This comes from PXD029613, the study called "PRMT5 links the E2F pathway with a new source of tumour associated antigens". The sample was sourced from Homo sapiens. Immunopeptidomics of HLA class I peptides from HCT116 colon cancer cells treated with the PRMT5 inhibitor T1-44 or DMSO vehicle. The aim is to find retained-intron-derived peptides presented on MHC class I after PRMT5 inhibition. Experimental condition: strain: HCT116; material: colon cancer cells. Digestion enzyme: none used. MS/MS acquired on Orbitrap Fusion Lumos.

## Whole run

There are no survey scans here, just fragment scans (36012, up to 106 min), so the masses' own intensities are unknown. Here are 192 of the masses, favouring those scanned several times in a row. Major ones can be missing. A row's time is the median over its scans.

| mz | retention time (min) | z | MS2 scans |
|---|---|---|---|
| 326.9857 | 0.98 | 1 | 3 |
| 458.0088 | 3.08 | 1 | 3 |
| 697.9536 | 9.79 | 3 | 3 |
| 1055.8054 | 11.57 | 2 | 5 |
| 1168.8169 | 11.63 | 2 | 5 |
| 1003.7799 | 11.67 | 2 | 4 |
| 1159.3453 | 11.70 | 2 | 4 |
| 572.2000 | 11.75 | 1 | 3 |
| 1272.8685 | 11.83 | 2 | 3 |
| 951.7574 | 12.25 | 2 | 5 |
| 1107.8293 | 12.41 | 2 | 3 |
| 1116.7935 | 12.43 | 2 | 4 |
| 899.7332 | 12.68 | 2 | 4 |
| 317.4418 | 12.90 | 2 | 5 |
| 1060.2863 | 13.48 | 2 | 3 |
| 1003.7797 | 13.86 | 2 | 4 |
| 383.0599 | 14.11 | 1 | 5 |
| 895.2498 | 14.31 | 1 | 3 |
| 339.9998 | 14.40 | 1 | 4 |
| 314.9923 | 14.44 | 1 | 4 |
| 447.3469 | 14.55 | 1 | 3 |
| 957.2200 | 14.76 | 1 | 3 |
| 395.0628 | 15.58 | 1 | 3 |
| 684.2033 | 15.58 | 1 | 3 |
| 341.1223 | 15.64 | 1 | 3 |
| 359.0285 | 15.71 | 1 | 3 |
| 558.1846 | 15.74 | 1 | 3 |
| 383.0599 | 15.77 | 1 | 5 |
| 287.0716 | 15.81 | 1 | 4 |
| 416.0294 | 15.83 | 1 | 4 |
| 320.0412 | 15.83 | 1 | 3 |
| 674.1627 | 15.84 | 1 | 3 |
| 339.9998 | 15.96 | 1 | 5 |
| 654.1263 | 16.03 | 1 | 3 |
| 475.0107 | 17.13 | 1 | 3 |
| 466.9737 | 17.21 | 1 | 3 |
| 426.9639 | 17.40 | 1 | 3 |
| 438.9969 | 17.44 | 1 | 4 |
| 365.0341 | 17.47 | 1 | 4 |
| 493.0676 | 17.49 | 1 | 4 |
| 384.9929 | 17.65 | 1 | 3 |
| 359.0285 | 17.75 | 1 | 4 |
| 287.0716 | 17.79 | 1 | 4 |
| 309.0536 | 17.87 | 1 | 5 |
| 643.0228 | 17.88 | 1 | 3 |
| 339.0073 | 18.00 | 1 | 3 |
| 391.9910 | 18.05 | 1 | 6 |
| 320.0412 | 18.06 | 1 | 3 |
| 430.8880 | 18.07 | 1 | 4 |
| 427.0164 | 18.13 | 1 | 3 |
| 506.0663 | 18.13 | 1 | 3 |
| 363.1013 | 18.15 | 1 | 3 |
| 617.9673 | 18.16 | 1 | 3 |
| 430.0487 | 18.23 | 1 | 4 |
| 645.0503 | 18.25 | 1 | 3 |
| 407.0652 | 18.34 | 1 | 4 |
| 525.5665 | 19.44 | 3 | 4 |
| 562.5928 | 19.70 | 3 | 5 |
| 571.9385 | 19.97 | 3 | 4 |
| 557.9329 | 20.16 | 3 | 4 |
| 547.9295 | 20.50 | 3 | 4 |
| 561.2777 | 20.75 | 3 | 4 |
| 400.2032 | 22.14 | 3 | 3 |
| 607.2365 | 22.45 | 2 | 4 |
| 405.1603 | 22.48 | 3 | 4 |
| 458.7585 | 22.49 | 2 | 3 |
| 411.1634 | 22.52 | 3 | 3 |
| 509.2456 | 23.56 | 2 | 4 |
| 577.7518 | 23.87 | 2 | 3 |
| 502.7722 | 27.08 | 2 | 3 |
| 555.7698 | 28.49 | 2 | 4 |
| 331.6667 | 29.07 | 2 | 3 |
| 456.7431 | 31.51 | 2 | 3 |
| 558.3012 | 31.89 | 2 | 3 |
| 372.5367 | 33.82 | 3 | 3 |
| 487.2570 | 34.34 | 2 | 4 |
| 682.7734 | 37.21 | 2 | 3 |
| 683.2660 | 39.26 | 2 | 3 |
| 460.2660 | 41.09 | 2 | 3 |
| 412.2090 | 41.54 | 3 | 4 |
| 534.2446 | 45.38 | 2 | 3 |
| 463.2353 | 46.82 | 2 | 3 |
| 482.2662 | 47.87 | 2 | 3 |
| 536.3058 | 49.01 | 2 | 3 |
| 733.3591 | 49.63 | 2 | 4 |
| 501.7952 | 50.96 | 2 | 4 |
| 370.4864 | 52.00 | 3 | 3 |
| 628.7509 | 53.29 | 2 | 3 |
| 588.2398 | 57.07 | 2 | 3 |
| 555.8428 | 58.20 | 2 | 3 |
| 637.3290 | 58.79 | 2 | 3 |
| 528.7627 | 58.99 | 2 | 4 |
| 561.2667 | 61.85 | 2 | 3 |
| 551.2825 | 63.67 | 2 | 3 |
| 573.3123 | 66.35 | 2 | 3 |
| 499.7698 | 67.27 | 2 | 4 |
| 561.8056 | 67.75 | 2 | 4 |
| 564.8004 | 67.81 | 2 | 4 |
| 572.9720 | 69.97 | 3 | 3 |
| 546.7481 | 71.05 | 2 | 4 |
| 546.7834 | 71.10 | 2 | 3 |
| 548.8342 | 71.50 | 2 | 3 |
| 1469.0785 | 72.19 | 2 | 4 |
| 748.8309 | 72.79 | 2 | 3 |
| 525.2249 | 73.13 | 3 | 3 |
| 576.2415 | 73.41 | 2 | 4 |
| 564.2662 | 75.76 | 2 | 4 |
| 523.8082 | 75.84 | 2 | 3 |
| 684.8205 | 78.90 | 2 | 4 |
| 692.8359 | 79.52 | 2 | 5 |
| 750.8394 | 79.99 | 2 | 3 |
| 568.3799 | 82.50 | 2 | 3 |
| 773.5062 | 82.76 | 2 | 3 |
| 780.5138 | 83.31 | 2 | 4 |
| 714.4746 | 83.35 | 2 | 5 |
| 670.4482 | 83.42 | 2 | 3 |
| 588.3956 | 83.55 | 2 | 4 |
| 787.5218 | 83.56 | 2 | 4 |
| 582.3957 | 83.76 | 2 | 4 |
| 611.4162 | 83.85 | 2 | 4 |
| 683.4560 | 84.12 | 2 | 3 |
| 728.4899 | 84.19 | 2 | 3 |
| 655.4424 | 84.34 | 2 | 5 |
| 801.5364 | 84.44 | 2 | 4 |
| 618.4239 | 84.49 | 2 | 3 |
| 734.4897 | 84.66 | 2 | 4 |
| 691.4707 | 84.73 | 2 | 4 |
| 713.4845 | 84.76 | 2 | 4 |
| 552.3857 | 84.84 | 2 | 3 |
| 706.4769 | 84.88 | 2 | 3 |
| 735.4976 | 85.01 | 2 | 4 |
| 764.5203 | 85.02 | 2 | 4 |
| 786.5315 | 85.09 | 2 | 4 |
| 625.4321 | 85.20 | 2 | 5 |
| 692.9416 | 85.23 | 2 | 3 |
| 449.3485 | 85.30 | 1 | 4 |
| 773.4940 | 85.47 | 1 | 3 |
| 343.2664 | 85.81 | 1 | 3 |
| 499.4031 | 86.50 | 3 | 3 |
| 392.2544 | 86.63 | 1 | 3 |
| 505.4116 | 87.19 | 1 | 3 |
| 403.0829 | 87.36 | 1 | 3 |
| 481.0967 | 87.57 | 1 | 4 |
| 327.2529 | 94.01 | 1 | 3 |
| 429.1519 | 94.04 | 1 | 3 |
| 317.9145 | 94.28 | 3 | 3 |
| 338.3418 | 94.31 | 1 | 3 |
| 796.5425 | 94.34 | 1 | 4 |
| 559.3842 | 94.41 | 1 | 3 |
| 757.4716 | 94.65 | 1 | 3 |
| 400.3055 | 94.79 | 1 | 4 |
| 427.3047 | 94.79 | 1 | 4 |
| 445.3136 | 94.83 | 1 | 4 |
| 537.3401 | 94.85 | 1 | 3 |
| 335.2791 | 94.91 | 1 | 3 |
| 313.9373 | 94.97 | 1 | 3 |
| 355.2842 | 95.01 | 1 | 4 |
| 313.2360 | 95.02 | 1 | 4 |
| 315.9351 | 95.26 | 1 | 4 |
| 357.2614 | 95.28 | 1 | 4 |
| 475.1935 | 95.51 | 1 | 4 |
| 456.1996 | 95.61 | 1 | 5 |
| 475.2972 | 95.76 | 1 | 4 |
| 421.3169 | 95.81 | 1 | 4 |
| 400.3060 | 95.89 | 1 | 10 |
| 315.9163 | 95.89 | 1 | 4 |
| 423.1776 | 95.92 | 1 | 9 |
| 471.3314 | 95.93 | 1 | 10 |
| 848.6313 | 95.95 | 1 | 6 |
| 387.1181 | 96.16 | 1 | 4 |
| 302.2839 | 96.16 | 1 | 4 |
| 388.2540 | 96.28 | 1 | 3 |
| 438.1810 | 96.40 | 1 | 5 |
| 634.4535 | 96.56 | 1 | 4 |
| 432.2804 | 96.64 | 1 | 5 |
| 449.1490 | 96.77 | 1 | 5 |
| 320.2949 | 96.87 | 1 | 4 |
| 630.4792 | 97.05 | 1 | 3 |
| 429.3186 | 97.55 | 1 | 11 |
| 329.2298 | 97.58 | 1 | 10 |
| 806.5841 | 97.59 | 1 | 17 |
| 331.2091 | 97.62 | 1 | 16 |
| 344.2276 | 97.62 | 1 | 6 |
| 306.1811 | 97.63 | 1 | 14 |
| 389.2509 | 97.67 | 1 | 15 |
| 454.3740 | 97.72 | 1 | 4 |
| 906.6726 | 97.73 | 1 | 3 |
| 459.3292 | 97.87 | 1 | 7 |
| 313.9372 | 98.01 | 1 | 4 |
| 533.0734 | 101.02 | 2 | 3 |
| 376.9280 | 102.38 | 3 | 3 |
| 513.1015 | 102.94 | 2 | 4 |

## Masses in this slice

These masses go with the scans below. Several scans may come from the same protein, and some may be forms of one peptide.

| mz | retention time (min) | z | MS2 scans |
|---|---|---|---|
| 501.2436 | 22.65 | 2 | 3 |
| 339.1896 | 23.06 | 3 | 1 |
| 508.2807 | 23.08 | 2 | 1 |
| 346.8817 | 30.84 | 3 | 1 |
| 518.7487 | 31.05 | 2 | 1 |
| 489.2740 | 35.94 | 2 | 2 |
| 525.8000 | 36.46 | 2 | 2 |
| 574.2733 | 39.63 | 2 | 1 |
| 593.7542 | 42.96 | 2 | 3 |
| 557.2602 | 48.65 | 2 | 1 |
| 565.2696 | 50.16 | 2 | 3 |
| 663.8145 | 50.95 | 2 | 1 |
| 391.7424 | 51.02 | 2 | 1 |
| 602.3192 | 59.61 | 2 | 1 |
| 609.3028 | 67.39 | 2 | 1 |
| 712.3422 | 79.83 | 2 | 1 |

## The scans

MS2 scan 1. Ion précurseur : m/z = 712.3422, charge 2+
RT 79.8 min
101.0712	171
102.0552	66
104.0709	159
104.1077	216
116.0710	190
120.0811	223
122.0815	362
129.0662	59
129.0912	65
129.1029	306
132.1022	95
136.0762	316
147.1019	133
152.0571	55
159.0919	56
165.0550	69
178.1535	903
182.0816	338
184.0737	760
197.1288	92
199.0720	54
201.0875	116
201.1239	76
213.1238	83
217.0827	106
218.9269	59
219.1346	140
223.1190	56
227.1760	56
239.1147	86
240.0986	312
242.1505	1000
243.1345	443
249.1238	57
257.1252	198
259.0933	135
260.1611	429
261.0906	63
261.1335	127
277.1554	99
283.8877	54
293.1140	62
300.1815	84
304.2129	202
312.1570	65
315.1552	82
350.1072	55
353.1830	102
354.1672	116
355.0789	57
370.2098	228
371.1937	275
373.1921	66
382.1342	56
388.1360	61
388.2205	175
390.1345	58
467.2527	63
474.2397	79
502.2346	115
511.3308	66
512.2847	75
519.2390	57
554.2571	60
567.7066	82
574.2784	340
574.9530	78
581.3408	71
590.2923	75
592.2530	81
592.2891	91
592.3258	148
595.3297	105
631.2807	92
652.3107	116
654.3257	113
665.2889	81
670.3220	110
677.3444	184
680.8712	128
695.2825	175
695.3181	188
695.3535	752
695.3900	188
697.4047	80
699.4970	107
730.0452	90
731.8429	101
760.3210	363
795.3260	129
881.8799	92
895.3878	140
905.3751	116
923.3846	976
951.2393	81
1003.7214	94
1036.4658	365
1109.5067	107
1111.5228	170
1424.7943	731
Candidate: LQMEEEYIQQL, probability 99%
Protein: T-complex protein 1 subunit gamma (CCT3, P49368)
Peaks accounted for:
| m/z | ion |
|---|---|
| 101.0712 | immonium Q |
| 102.0552 | immonium E |
| 132.1022 | y1 |
| 136.0762 | immonium Y |
| 242.1505 | b2 |
| 243.1345 | y2-NH3 |
| 260.1611 | y2 |
| 370.2098 | y3-H2O |
| 371.1937 | y3-NH3 |
| 373.1921 | b3 |
| 388.1360 | internal EEE |
| 388.2205 | y3 |
| 390.1345 | internal MEE |
| 474.2397 | a4 |
| 502.2346 | b4 |
| 631.2807 | b5 |
| 760.3210 | b6 |
| 895.3878 | a7 |
| 905.3751 | b7-H2O |
| 923.3846 | b7 |
| 1036.4658 | b8 |

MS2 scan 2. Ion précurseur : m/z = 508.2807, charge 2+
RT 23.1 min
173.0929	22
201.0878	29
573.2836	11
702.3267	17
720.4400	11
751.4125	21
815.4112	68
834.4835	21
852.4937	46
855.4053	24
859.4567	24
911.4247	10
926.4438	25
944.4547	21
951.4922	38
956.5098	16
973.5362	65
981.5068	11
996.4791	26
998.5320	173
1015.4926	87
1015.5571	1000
Candidate: RRGPPRNY, probability 90%
Protein: Y-box-binding protein 1 (YBX1, P67809) (or a close relative)
Peaks accounted for:
| m/z | ion |
|---|---|
| 720.4400 | b6 |
| 834.4835 | b7 |
| 859.4567 | y7 |
| 1015.5571 | precursor |

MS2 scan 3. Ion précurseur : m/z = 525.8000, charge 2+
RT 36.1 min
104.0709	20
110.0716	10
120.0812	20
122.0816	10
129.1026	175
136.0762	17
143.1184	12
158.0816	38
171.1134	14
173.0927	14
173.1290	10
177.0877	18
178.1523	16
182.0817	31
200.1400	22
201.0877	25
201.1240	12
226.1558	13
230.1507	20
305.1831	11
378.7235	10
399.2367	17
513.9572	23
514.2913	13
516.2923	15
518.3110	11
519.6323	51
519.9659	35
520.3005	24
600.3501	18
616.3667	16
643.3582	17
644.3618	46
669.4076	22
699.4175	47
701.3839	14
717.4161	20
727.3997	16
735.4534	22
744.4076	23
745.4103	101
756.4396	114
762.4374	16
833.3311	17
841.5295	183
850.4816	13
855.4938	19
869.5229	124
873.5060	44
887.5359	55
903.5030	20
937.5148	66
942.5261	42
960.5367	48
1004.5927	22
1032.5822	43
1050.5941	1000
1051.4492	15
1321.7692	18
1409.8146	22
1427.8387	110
Candidate: LSDRKVGIY, probability 99%
Protein: 1-phosphatidylinositol 4,5-bisphosphate phosphodiesterase beta-3 (PLCB3, Q01970)
Peaks accounted for:
| m/z | ion |
|---|---|
| 136.0762 | immonium Y |
| 173.1290 | a2 |
| 182.0817 | y1 |
| 201.1240 | b2 |
| 378.7235 | b7++ |
| 600.3501 | b5 |
| 699.4175 | b6 |
| 735.4534 | y6 |
| 756.4396 | b7 |
| 841.5295 | a8 |
| 850.4816 | y7 |
| 869.5229 | b8 |
| 937.5148 | y8 |
| 1050.5941 | precursor |
Likely interfering peptide: RELPFTKSA/2 at m/z 524.79, with y2 177.0877, y3 305.1831, b3 399.2367, b5 643.3582, b6 744.4076

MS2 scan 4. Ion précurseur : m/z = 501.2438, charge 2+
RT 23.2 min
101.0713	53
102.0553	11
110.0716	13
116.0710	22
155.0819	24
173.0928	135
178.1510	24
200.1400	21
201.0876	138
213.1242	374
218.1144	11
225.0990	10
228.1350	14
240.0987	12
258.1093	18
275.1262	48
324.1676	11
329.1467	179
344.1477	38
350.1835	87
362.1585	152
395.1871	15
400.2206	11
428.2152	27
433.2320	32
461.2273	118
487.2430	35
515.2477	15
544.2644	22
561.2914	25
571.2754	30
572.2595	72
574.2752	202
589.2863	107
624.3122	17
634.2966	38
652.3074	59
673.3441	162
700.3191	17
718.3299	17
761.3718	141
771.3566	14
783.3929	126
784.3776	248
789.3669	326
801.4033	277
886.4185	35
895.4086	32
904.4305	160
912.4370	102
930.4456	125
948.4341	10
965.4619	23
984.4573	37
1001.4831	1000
Candidate: AEQVSHHPP, probability 99%
Protein: Oxysterol-binding protein-related protein 10 (OSBPL10, Q9BXB5) (or a close relative)
Peaks accounted for:
| m/z | ion |
|---|---|
| 101.0713 | immonium Q |
| 102.0553 | immonium E |
| 110.0716 | immonium H |
| 116.0710 | y1 |
| 173.0928 | a2 |
| 200.1400 | internal QV-CO |
| 201.0876 | b2 |
| 213.1242 | y2 |
| 225.0990 | internal SH |
| 228.1350 | internal QV |
| 240.0987 | internal EQ-H2O |
| 258.1093 | internal EQ |
| 275.1262 | internal HH |
| 324.1676 | internal VSH |
| 329.1467 | b3 |
| 344.1477 | internal SHH-H2O |
| 350.1835 | y3 |
| 362.1585 | internal SHH |
| 395.1871 | b7++ |
| 400.2206 | a4 |
| 428.2152 | b4 |
| 461.2273 | internal VSHH |
| 487.2430 | y4 |
| 515.2477 | b5 |
| 574.2752 | y5 |
| 624.3122 | a6 |
| 634.2966 | b6-H2O |
| 652.3074 | b6 |
| 673.3441 | y6 |
| 761.3718 | a7 |
| 771.3566 | b7-H2O |
| 783.3929 | y7-H2O |
| 784.3776 | y7-NH3 |
| 789.3669 | b7 |
| 801.4033 | y7 |
| 886.4185 | b8 |
| 912.4370 | y8-H2O |
| 930.4456 | y8 |
| 1001.4831 | precursor |

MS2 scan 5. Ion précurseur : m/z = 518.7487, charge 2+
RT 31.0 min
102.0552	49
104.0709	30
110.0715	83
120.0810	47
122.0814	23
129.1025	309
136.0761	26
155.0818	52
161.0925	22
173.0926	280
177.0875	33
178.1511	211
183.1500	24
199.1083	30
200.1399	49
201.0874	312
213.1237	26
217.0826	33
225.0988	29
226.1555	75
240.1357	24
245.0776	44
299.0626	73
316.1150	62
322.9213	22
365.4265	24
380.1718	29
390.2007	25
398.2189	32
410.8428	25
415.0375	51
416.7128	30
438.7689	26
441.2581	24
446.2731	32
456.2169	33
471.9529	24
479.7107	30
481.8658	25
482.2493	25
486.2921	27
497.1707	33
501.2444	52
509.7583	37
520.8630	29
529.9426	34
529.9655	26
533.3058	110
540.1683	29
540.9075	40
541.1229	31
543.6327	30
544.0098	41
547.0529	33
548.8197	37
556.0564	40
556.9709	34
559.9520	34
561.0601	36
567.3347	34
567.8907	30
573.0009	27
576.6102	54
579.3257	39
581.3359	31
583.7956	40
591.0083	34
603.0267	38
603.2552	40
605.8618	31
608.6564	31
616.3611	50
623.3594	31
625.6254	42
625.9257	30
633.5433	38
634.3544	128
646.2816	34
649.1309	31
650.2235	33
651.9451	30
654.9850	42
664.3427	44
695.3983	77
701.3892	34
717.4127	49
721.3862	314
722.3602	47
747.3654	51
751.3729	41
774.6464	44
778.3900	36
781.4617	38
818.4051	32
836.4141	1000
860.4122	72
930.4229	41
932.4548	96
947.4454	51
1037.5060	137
Candidate: AEDSTSRLSA, probability 99%
Protein: F-box DNA helicase 1 (FBH1, Q8NFZ0)
Peaks accounted for:
| m/z | ion |
|---|---|
| 102.0552 | immonium E |
| 173.0926 | a2 |
| 177.0875 | y2 |
| 201.0874 | b2 |
| 316.1150 | b3 |
| 446.2731 | y4 |
| 533.3058 | y5 |
| 634.3544 | y6 |
| 721.3862 | y7 |
| 818.4051 | y8-H2O |
| 836.4141 | y8 |
| 860.4122 | b8 |
| 930.4229 | b9-NH3 |
| 947.4454 | b9 |

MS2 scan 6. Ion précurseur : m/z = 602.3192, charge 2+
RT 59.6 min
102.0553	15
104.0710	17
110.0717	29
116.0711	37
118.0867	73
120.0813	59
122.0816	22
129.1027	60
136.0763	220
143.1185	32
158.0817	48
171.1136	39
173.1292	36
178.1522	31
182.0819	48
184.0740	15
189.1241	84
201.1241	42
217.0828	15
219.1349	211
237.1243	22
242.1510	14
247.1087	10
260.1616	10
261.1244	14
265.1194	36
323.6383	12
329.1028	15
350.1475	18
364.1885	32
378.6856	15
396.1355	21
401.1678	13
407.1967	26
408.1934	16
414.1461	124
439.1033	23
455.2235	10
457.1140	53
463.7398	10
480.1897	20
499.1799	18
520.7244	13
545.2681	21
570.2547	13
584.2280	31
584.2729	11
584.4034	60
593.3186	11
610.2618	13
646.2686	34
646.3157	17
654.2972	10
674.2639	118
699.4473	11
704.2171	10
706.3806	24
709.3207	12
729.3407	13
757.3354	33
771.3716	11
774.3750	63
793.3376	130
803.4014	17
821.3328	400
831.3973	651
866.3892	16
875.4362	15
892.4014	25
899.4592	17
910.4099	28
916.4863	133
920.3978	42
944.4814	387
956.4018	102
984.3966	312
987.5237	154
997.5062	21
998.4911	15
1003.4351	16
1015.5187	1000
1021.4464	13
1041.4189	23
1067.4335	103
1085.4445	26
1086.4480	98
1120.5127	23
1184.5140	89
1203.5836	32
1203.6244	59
Candidate: RMWATQGLAVA, probability 99%
Protein: Mesencephalic astrocyte-derived neurotrophic factor (MANF, P55145)
Peaks accounted for:
| m/z | ion |
|---|---|
| 171.1136 | y2-H2O |
| 189.1241 | y2 |
| 242.1510 | y3-H2O |
| 260.1616 | y3 |
| 378.6856 | b6-H2O++ |
| 407.1967 | b7-H2O++ |
| 463.7398 | b8-H2O++ |
| 545.2681 | b4 |
| 593.3186 | precursor-H2O++ |
| 646.3157 | b5 |
| 774.3750 | b6 |
| 803.4014 | a7 |
| 831.3973 | b7 |
| 899.4592 | y9-NH3 |
| 916.4863 | y9 |
| 944.4814 | b8 |
| 987.5237 | a9 |
| 997.5062 | b9-H2O |
| 998.4911 | b9-NH3 |
| 1015.5187 | b9 |

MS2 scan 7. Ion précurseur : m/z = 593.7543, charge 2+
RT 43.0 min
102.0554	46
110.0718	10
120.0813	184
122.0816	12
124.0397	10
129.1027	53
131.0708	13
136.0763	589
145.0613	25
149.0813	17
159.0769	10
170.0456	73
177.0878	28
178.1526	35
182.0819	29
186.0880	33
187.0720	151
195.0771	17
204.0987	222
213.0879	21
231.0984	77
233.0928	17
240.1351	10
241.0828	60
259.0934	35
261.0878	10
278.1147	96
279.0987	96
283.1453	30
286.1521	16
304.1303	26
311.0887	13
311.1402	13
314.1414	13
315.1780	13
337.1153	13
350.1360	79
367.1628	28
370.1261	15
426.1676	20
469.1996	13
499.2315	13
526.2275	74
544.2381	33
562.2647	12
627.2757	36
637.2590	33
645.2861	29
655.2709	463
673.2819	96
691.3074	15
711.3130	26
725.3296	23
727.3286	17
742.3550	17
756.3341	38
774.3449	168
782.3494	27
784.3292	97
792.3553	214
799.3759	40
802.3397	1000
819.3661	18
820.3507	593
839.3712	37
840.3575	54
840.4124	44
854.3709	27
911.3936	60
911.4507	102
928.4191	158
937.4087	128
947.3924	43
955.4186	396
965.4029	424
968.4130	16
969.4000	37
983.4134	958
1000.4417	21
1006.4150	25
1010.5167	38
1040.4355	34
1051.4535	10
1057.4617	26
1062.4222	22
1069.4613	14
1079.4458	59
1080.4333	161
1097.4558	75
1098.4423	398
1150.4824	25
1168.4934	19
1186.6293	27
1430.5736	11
Candidate: EEEREFYNA, probability 99%
Protein: Smad nuclear-interacting protein 1 (SNIP1, Q8TAD8)
Peaks accounted for:
| m/z | ion |
|---|---|
| 102.0554 | a1 |
| 120.0813 | immonium F |
| 136.0763 | immonium Y |
| 186.0880 | y2-H2O |
| 187.0720 | y2-NH3 |
| 204.0987 | y2 |
| 231.0984 | a2 |
| 241.0828 | b2-H2O |
| 259.0934 | b2 |
| 278.1147 | internal YN |
| 283.1453 | internal FY-CO |
| 286.1521 | internal ER |
| 311.1402 | internal FY |
| 350.1360 | y3-NH3 |
| 367.1628 | y3 |
| 370.1261 | b3-H2O |
| 526.2275 | b4-H2O |
| 544.2381 | b4 |
| 562.2647 | internal EREF |
| 645.2861 | a5 |
| 655.2709 | b5-H2O |
| 673.2819 | b5 |
| 782.3494 | y6-NH3 |
| 792.3553 | a6 |
| 799.3759 | y6 |
| 802.3397 | b6-H2O |
| 820.3507 | b6 |
| 911.3936 | y7-NH3 |
| 928.4191 | y7 |
| 955.4186 | a7 |
| 965.4029 | b7-H2O |
| 983.4134 | b7 |
| 1040.4355 | y8-NH3 |
| 1057.4617 | y8 |
| 1069.4613 | a8 |
| 1079.4458 | b8-H2O |
| 1080.4333 | b8-NH3 |
| 1097.4558 | b8 |

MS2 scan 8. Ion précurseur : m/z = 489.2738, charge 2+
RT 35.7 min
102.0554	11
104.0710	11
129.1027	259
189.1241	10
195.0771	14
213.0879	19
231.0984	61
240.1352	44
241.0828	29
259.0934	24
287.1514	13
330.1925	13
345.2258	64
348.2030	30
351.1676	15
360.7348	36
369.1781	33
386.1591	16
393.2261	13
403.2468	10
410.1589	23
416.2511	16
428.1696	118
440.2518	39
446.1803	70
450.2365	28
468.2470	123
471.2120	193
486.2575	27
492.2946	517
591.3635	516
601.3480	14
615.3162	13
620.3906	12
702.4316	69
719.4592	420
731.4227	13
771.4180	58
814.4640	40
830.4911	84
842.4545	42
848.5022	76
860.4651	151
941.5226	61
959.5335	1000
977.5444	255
Candidate: EEKVFRAV, probability 99%
Protein: Coatomer subunit delta (ARCN1, P48444)
Peaks accounted for:
| m/z | ion |
|---|---|
| 102.0554 | a1 |
| 189.1241 | y2 |
| 231.0984 | a2 |
| 241.0828 | b2-H2O |
| 259.0934 | b2 |
| 345.2258 | y3 |
| 369.1781 | b3-H2O |
| 403.2468 | internal VFR |
| 468.2470 | b4-H2O |
| 486.2575 | b4 |
| 492.2946 | y4 |
| 591.3635 | y5 |
| 615.3162 | b5-H2O |
| 702.4316 | y6-NH3 |
| 719.4592 | y6 |
| 771.4180 | b6-H2O |
| 830.4911 | y7-H2O |
| 842.4545 | b7-H2O |
| 848.5022 | y7 |
| 860.4651 | b7 |
| 977.5444 | precursor |

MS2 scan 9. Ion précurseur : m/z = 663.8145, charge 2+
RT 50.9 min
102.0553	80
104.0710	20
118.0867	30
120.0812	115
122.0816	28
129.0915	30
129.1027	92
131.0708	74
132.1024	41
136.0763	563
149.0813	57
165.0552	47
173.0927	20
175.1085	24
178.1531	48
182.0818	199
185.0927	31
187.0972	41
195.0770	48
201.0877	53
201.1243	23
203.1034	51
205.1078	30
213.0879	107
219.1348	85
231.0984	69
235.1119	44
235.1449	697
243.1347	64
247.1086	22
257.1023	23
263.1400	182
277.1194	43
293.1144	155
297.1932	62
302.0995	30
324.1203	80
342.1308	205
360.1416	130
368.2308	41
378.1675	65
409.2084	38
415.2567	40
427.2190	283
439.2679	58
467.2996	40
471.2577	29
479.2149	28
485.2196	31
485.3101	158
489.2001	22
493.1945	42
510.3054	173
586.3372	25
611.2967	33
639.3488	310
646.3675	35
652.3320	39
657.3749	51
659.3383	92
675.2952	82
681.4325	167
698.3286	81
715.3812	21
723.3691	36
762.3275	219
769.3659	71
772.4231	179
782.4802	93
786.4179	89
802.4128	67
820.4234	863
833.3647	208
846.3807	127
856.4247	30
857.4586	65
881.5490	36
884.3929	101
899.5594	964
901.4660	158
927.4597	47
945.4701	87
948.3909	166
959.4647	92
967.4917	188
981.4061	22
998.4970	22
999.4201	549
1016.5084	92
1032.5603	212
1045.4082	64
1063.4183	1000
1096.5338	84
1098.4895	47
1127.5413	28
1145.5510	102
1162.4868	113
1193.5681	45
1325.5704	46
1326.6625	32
Candidate: ETEFPAKAAAEY, probability 99%
Protein: Transcription factor AP-2-epsilon (TFAP2E, Q6VUC0)
Peaks accounted for:
| m/z | ion |
|---|---|
| 102.0553 | a1 |
| 120.0812 | immonium F |
| 136.0763 | immonium Y |
| 182.0818 | y1 |
| 203.1034 | a2 |
| 213.0879 | b2-H2O |
| 231.0984 | b2 |
| 293.1144 | y2-H2O |
| 297.1932 | internal PAK |
| 342.1308 | b3-H2O |
| 360.1416 | b3 |
| 368.2308 | internal PAKA |
| 378.1675 | internal TEF |
| 439.2679 | internal PAKAA |
| 489.2001 | b4-H2O |
| 510.3054 | internal PAKAAA |
| 652.3320 | y6 |
| 675.2952 | b6 |
| 723.3691 | y7 |
| 802.4128 | y8-H2O |
| 820.4234 | y8 |
| 856.4247 | b8-H2O |
| 927.4597 | b9-H2O |
| 945.4701 | b9 |
| 967.4917 | y9 |
| 998.4970 | b10-H2O |
| 1016.5084 | b10 |
| 1096.5338 | y10 |
| 1127.5413 | b11-H2O |
| 1145.5510 | b11 |

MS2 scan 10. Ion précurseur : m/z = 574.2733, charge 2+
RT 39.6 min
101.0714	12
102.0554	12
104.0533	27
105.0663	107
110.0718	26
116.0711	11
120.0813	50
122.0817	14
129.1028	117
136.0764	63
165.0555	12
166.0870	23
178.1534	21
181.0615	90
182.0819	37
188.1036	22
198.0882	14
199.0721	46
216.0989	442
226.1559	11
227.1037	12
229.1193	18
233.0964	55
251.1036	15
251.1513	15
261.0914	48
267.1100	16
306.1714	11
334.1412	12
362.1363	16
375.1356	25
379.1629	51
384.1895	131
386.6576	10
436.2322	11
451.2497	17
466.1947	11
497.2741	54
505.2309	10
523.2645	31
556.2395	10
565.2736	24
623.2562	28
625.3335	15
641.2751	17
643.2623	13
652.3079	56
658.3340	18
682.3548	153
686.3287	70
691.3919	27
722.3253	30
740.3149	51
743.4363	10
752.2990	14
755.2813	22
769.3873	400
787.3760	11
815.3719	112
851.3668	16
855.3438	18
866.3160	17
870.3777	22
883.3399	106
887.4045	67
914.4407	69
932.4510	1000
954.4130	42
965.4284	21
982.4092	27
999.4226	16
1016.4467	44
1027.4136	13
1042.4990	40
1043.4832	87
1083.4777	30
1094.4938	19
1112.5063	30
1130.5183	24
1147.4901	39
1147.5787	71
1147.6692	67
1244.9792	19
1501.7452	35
Candidate: SQYSGQLHEV, probability 98%
Protein: Oxysterol-binding protein-related protein 10 (OSBPL10, Q9BXB5)
Peaks accounted for:
| m/z | ion |
|---|---|
| 101.0714 | immonium Q |
| 102.0554 | immonium E |
| 110.0718 | immonium H |
| 136.0764 | immonium Y |
| 188.1036 | a2 |
| 198.0882 | b2-H2O |
| 199.0721 | b2-NH3 |
| 216.0989 | b2 |
| 229.1193 | y2-H2O |
| 251.1036 | internal YS |
| 251.1513 | internal LH |
| 267.1100 | internal HE |
| 362.1363 | b3-NH3 |
| 379.1629 | b3 |
| 384.1895 | y3 |
| 436.2322 | internal GQLH |
| 466.1947 | b4 |
| 497.2741 | y4 |
| 565.2736 | precursor-H2O++ |
| 625.3335 | y5 |
| 682.3548 | y6 |
| 769.3873 | y7 |
| 914.4407 | y8-H2O |
| 932.4510 | y8 |
| 1042.4990 | y9-H2O |
| 1043.4832 | y9-NH3 |

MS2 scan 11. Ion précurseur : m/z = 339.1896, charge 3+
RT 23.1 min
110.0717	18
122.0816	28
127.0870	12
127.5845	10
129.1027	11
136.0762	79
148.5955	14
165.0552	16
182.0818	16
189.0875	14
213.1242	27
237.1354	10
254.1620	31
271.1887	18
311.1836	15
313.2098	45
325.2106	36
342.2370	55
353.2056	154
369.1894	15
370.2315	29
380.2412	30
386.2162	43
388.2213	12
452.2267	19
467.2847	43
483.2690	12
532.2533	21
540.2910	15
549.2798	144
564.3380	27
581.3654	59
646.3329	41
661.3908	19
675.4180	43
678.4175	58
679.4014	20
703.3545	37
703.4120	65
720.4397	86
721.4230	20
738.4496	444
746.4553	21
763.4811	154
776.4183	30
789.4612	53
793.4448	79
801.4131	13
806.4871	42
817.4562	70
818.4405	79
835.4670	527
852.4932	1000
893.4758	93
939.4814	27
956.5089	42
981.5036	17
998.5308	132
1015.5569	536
Candidate: RRGPPRNY, probability 99%
Protein: Y-box-binding protein 1 (YBX1, P67809) (or a close relative)
Peaks accounted for:
| m/z | ion |
|---|---|
| 136.0762 | immonium Y |
| 148.5955 | b2-NH3++ |
| 182.0818 | y1 |
| 313.2098 | b2 |
| 342.2370 | a3 |
| 353.2056 | b3-NH3 |
| 370.2315 | b3 |
| 452.2267 | y3 |
| 467.2847 | b4 |
| 532.2533 | y4-NH3 |
| 549.2798 | y4 |
| 564.3380 | b5 |
| 646.3329 | y5 |
| 703.3545 | y6 |
| 703.4120 | b6-NH3 |
| 720.4397 | b6 |
| 817.4562 | b7-NH3 |
| 1015.5569 | precursor |

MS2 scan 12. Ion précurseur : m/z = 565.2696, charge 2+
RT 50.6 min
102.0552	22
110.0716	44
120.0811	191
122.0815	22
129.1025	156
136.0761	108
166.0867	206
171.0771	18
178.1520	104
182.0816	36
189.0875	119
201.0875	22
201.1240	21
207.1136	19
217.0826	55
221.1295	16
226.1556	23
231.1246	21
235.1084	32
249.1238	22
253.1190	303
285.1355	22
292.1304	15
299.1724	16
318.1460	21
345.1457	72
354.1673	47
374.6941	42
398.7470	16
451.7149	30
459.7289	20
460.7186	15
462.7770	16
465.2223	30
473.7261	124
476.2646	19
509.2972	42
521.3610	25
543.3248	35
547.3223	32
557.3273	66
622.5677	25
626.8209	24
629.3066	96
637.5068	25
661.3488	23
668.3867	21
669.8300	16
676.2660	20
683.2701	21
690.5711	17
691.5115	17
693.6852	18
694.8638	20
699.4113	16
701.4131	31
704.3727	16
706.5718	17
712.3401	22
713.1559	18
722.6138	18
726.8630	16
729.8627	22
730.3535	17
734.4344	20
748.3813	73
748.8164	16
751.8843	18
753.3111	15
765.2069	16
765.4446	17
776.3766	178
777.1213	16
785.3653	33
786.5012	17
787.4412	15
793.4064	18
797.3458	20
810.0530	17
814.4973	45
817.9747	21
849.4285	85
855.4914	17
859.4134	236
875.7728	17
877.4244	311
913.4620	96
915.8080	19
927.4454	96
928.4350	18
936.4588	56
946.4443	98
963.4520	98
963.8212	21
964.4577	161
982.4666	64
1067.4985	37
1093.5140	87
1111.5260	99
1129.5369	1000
Candidate: SEKHFFTSF, probability 95%
Protein: Protein Aster-A (GRAMD1A, Q96CP6) (or a close relative)
Peaks accounted for:
| m/z | ion |
|---|---|
| 102.0552 | immonium E |
| 110.0716 | immonium H |
| 120.0811 | immonium F |
| 166.0867 | y1 |
| 189.0875 | a2 |
| 217.0826 | b2 |
| 235.1084 | y2-H2O |
| 253.1190 | y2 |
| 354.1673 | y3 |
| 473.7261 | b8-H2O++ |
| 629.3066 | b5 |
| 748.3813 | a6 |
| 776.3766 | b6 |
| 785.3653 | y6 |
| 849.4285 | a7 |
| 859.4134 | b7-H2O |
| 877.4244 | b7 |
| 913.4620 | y7 |
| 936.4588 | a8 |
| 946.4443 | b8-H2O |
| 964.4577 | b8 |
| 1129.5369 | precursor |

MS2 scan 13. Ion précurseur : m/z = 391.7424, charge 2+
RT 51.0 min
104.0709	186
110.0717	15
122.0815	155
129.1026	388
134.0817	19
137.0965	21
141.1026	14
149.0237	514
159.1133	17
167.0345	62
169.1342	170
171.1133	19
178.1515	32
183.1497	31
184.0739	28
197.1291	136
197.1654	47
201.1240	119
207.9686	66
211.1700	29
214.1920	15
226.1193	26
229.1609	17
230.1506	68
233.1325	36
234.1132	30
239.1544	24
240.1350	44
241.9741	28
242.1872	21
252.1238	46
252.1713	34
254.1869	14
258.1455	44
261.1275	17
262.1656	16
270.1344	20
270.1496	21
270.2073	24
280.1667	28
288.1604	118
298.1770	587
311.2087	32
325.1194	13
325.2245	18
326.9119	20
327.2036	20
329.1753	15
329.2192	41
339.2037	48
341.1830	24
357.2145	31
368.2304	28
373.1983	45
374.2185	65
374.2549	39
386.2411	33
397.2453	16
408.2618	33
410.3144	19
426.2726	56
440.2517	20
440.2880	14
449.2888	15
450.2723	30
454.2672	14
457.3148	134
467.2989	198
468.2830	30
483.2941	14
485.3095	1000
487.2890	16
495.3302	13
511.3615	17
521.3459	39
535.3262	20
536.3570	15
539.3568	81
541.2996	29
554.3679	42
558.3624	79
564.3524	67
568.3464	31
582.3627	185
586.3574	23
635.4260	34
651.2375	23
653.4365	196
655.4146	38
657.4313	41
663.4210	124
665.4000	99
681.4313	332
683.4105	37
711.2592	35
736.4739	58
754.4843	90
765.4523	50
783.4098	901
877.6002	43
Candidate: none found

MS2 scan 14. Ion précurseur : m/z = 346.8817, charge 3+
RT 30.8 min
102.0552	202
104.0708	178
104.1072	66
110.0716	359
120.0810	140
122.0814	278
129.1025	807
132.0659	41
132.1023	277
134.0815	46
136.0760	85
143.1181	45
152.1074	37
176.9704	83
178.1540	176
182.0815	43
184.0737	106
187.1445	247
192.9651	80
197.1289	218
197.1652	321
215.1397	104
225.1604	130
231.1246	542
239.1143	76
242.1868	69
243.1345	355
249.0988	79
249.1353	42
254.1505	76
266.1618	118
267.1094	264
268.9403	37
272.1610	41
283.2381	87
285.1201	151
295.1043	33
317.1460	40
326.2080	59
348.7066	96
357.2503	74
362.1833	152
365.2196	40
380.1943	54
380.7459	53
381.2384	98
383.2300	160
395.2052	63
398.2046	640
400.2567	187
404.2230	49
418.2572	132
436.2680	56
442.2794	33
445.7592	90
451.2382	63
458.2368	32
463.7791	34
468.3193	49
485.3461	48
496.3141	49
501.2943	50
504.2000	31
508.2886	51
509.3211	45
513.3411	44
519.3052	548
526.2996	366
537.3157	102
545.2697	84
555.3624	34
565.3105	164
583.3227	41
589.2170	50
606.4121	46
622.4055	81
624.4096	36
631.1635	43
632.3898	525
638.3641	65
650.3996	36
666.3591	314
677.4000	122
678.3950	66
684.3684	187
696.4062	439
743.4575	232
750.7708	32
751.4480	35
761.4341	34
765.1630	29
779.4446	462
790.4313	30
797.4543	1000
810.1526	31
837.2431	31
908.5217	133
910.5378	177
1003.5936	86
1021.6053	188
Candidate: KLTGIKHEL, probability 99%
Protein: Cofilin-1 (CFL1, P23528)
Peaks accounted for:
| m/z | ion |
|---|---|
| 102.0552 | immonium E |
| 110.0716 | immonium H |
| 132.1023 | y1 |
| 225.1604 | b2-NH3 |
| 242.1868 | b2 |
| 243.1345 | y2-H2O |
| 254.1505 | internal LTG-H2O |
| 272.1610 | internal LTG |
| 326.2080 | b3-NH3 |
| 348.7066 | y6++ |
| 380.1943 | y3-H2O |
| 380.7459 | b7-H2O++ |
| 381.2384 | b7-NH3++ |
| 383.2300 | b4-NH3 |
| 395.2052 | internal KHE |
| 398.2046 | y3 |
| 400.2567 | b4 |
| 436.2680 | internal GIKH |
| 445.7592 | b8-NH3++ |
| 485.3461 | a5 |
| 496.3141 | b5-NH3 |
| 508.2886 | y4-H2O |
| 513.3411 | b5 |
| 526.2996 | y4 |
| 624.4096 | b6-NH3 |
| 678.3950 | y6-H2O |
| 696.4062 | y6 |
| 779.4446 | y7-H2O |
| 797.4543 | y7 |
| 910.5378 | y8 |

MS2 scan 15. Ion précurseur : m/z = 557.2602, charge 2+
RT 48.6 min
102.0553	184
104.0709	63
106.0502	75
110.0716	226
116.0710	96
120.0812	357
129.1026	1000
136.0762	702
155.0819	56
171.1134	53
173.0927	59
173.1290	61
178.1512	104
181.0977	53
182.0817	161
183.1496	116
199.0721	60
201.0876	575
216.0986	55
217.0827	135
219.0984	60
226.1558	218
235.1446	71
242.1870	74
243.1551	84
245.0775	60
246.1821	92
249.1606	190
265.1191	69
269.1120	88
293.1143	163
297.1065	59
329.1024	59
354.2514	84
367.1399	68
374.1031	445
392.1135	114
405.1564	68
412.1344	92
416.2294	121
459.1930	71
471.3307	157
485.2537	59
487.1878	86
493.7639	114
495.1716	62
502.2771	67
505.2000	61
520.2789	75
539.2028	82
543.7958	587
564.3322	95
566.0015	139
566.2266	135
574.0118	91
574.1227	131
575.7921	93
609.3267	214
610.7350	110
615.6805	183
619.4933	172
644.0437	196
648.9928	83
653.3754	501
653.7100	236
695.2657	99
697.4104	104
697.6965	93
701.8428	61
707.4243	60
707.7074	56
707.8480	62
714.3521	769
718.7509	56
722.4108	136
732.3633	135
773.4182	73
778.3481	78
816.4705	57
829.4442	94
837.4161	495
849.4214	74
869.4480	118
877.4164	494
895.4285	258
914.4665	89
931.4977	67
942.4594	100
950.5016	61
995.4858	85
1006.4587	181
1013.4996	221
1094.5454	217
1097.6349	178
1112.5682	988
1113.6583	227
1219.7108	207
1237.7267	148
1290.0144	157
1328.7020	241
Candidate: EDM(+15.99)LKVYEA, probability 99%
Protein: Desmoplakin (DSP, P15924)
Peaks accounted for:
| m/z | ion |
|---|---|
| 102.0553 | a1 |
| 136.0762 | immonium Y |
| 201.0876 | y2-H2O |
| 217.0827 | a2 |
| 219.0984 | y2 |
| 245.0775 | b2 |
| 374.1031 | b3-H2O |
| 392.1135 | b3 |
| 487.1878 | b4-H2O |
| 505.2000 | b4 |
| 520.2789 | internal KVYE |
| 609.3267 | y5 |
| 714.3521 | b6-H2O |
| 722.4108 | y6 |
| 732.3633 | b6 |
| 869.4480 | y7 |
| 877.4164 | b7-H2O |
| 895.4285 | b7 |
| 1006.4587 | b8-H2O |

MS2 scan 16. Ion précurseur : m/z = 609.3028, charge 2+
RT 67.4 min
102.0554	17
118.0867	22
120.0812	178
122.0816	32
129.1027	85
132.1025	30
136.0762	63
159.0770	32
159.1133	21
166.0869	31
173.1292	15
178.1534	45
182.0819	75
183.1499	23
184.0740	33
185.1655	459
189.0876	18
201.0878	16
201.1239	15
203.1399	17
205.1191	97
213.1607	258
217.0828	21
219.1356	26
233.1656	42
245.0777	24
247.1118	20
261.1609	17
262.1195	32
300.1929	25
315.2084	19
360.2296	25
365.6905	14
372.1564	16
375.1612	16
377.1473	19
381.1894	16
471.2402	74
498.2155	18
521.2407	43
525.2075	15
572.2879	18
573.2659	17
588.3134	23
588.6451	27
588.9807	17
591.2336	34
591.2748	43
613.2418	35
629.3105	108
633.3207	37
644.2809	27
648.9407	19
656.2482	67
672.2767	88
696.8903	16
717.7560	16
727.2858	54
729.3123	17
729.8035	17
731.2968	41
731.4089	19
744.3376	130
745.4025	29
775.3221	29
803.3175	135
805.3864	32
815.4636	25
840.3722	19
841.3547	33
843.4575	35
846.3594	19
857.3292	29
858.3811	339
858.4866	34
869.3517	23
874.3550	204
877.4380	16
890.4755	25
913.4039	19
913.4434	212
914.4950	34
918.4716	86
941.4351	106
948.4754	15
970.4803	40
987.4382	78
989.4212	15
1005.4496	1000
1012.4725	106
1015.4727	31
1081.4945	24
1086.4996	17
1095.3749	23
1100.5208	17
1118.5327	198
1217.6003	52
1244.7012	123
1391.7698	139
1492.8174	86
Candidate: VLFNDGTHMAL, probability 99%
Protein: Serine/threonine-protein kinase PLK3 (PLK3, Q9H4B4)
Peaks accounted for:
| m/z | ion |
|---|---|
| 120.0812 | immonium F |
| 132.1025 | y1 |
| 159.0770 | internal GT |
| 185.1655 | a2 |
| 203.1399 | y2 |
| 213.1607 | b2 |
| 233.1656 | internal LF-CO |
| 261.1609 | internal LF |
| 262.1195 | internal FN |
| 360.2296 | b3 |
| 377.1473 | internal FND |
| 471.2402 | y4 |
| 572.2879 | y5 |
| 629.3105 | y6 |
| 744.3376 | y7 |
| 840.3722 | y8-H2O |
| 841.3547 | y8-NH3 |
| 858.3811 | y8 |
| 987.4382 | y9-H2O |
| 1005.4496 | y9 |
| 1015.4727 | b9 |
| 1086.4996 | b10 |
| 1100.5208 | y10-H2O |
| 1118.5327 | y10 |
| 1217.6003 | precursor |

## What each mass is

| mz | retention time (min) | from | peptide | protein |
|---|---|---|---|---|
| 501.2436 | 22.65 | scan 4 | AEQVSHHPP | OSBPL10 (or a close relative) |
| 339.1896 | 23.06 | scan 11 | RRGPPRNY | YBX1 (or a close relative) |
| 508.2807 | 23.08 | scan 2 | RRGPPRNY | YBX1 (or a close relative) |
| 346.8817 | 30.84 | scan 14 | KLTGIKHEL | CFL1 |
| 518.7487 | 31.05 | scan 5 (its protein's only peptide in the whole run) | AEDSTSRLSA | FBH1 (rests on one peptide) |
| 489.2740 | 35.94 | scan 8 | EEKVFRAV | ARCN1 |
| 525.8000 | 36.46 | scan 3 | LSDRKVGIY | PLCB3 |
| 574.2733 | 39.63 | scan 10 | SQYSGQLHEV | OSBPL10 |
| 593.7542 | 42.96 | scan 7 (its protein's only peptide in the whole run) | EEEREFYNA | SNIP1 (rests on one peptide) |
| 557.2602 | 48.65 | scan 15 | EDM(+15.99)LKVYEA | DSP |
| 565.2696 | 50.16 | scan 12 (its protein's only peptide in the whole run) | SEKHFFTSF | GRAMD1A (or a close relative) (rests on one peptide) |
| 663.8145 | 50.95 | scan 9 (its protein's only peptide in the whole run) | ETEFPAKAAAEY | TFAP2E (rests on one peptide) |
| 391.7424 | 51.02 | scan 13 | unknown | - |
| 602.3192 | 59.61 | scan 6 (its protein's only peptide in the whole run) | RMWATQGLAVA | MANF (rests on one peptide) |
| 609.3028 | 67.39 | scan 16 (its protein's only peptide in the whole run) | VLFNDGTHMAL | PLK3 (rests on one peptide) |
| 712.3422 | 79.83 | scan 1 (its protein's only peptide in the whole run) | LQMEEEYIQQL | CCT3 (rests on one peptide) |

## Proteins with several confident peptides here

- Scans 4 and 10: 2 peptides of Oxysterol-binding protein-related protein 10 (OSBPL10, Q9BXB5). These scans cover residues 232-241 and 530-538 of its 764 residues. 1 of the peptides could also come from a close relative.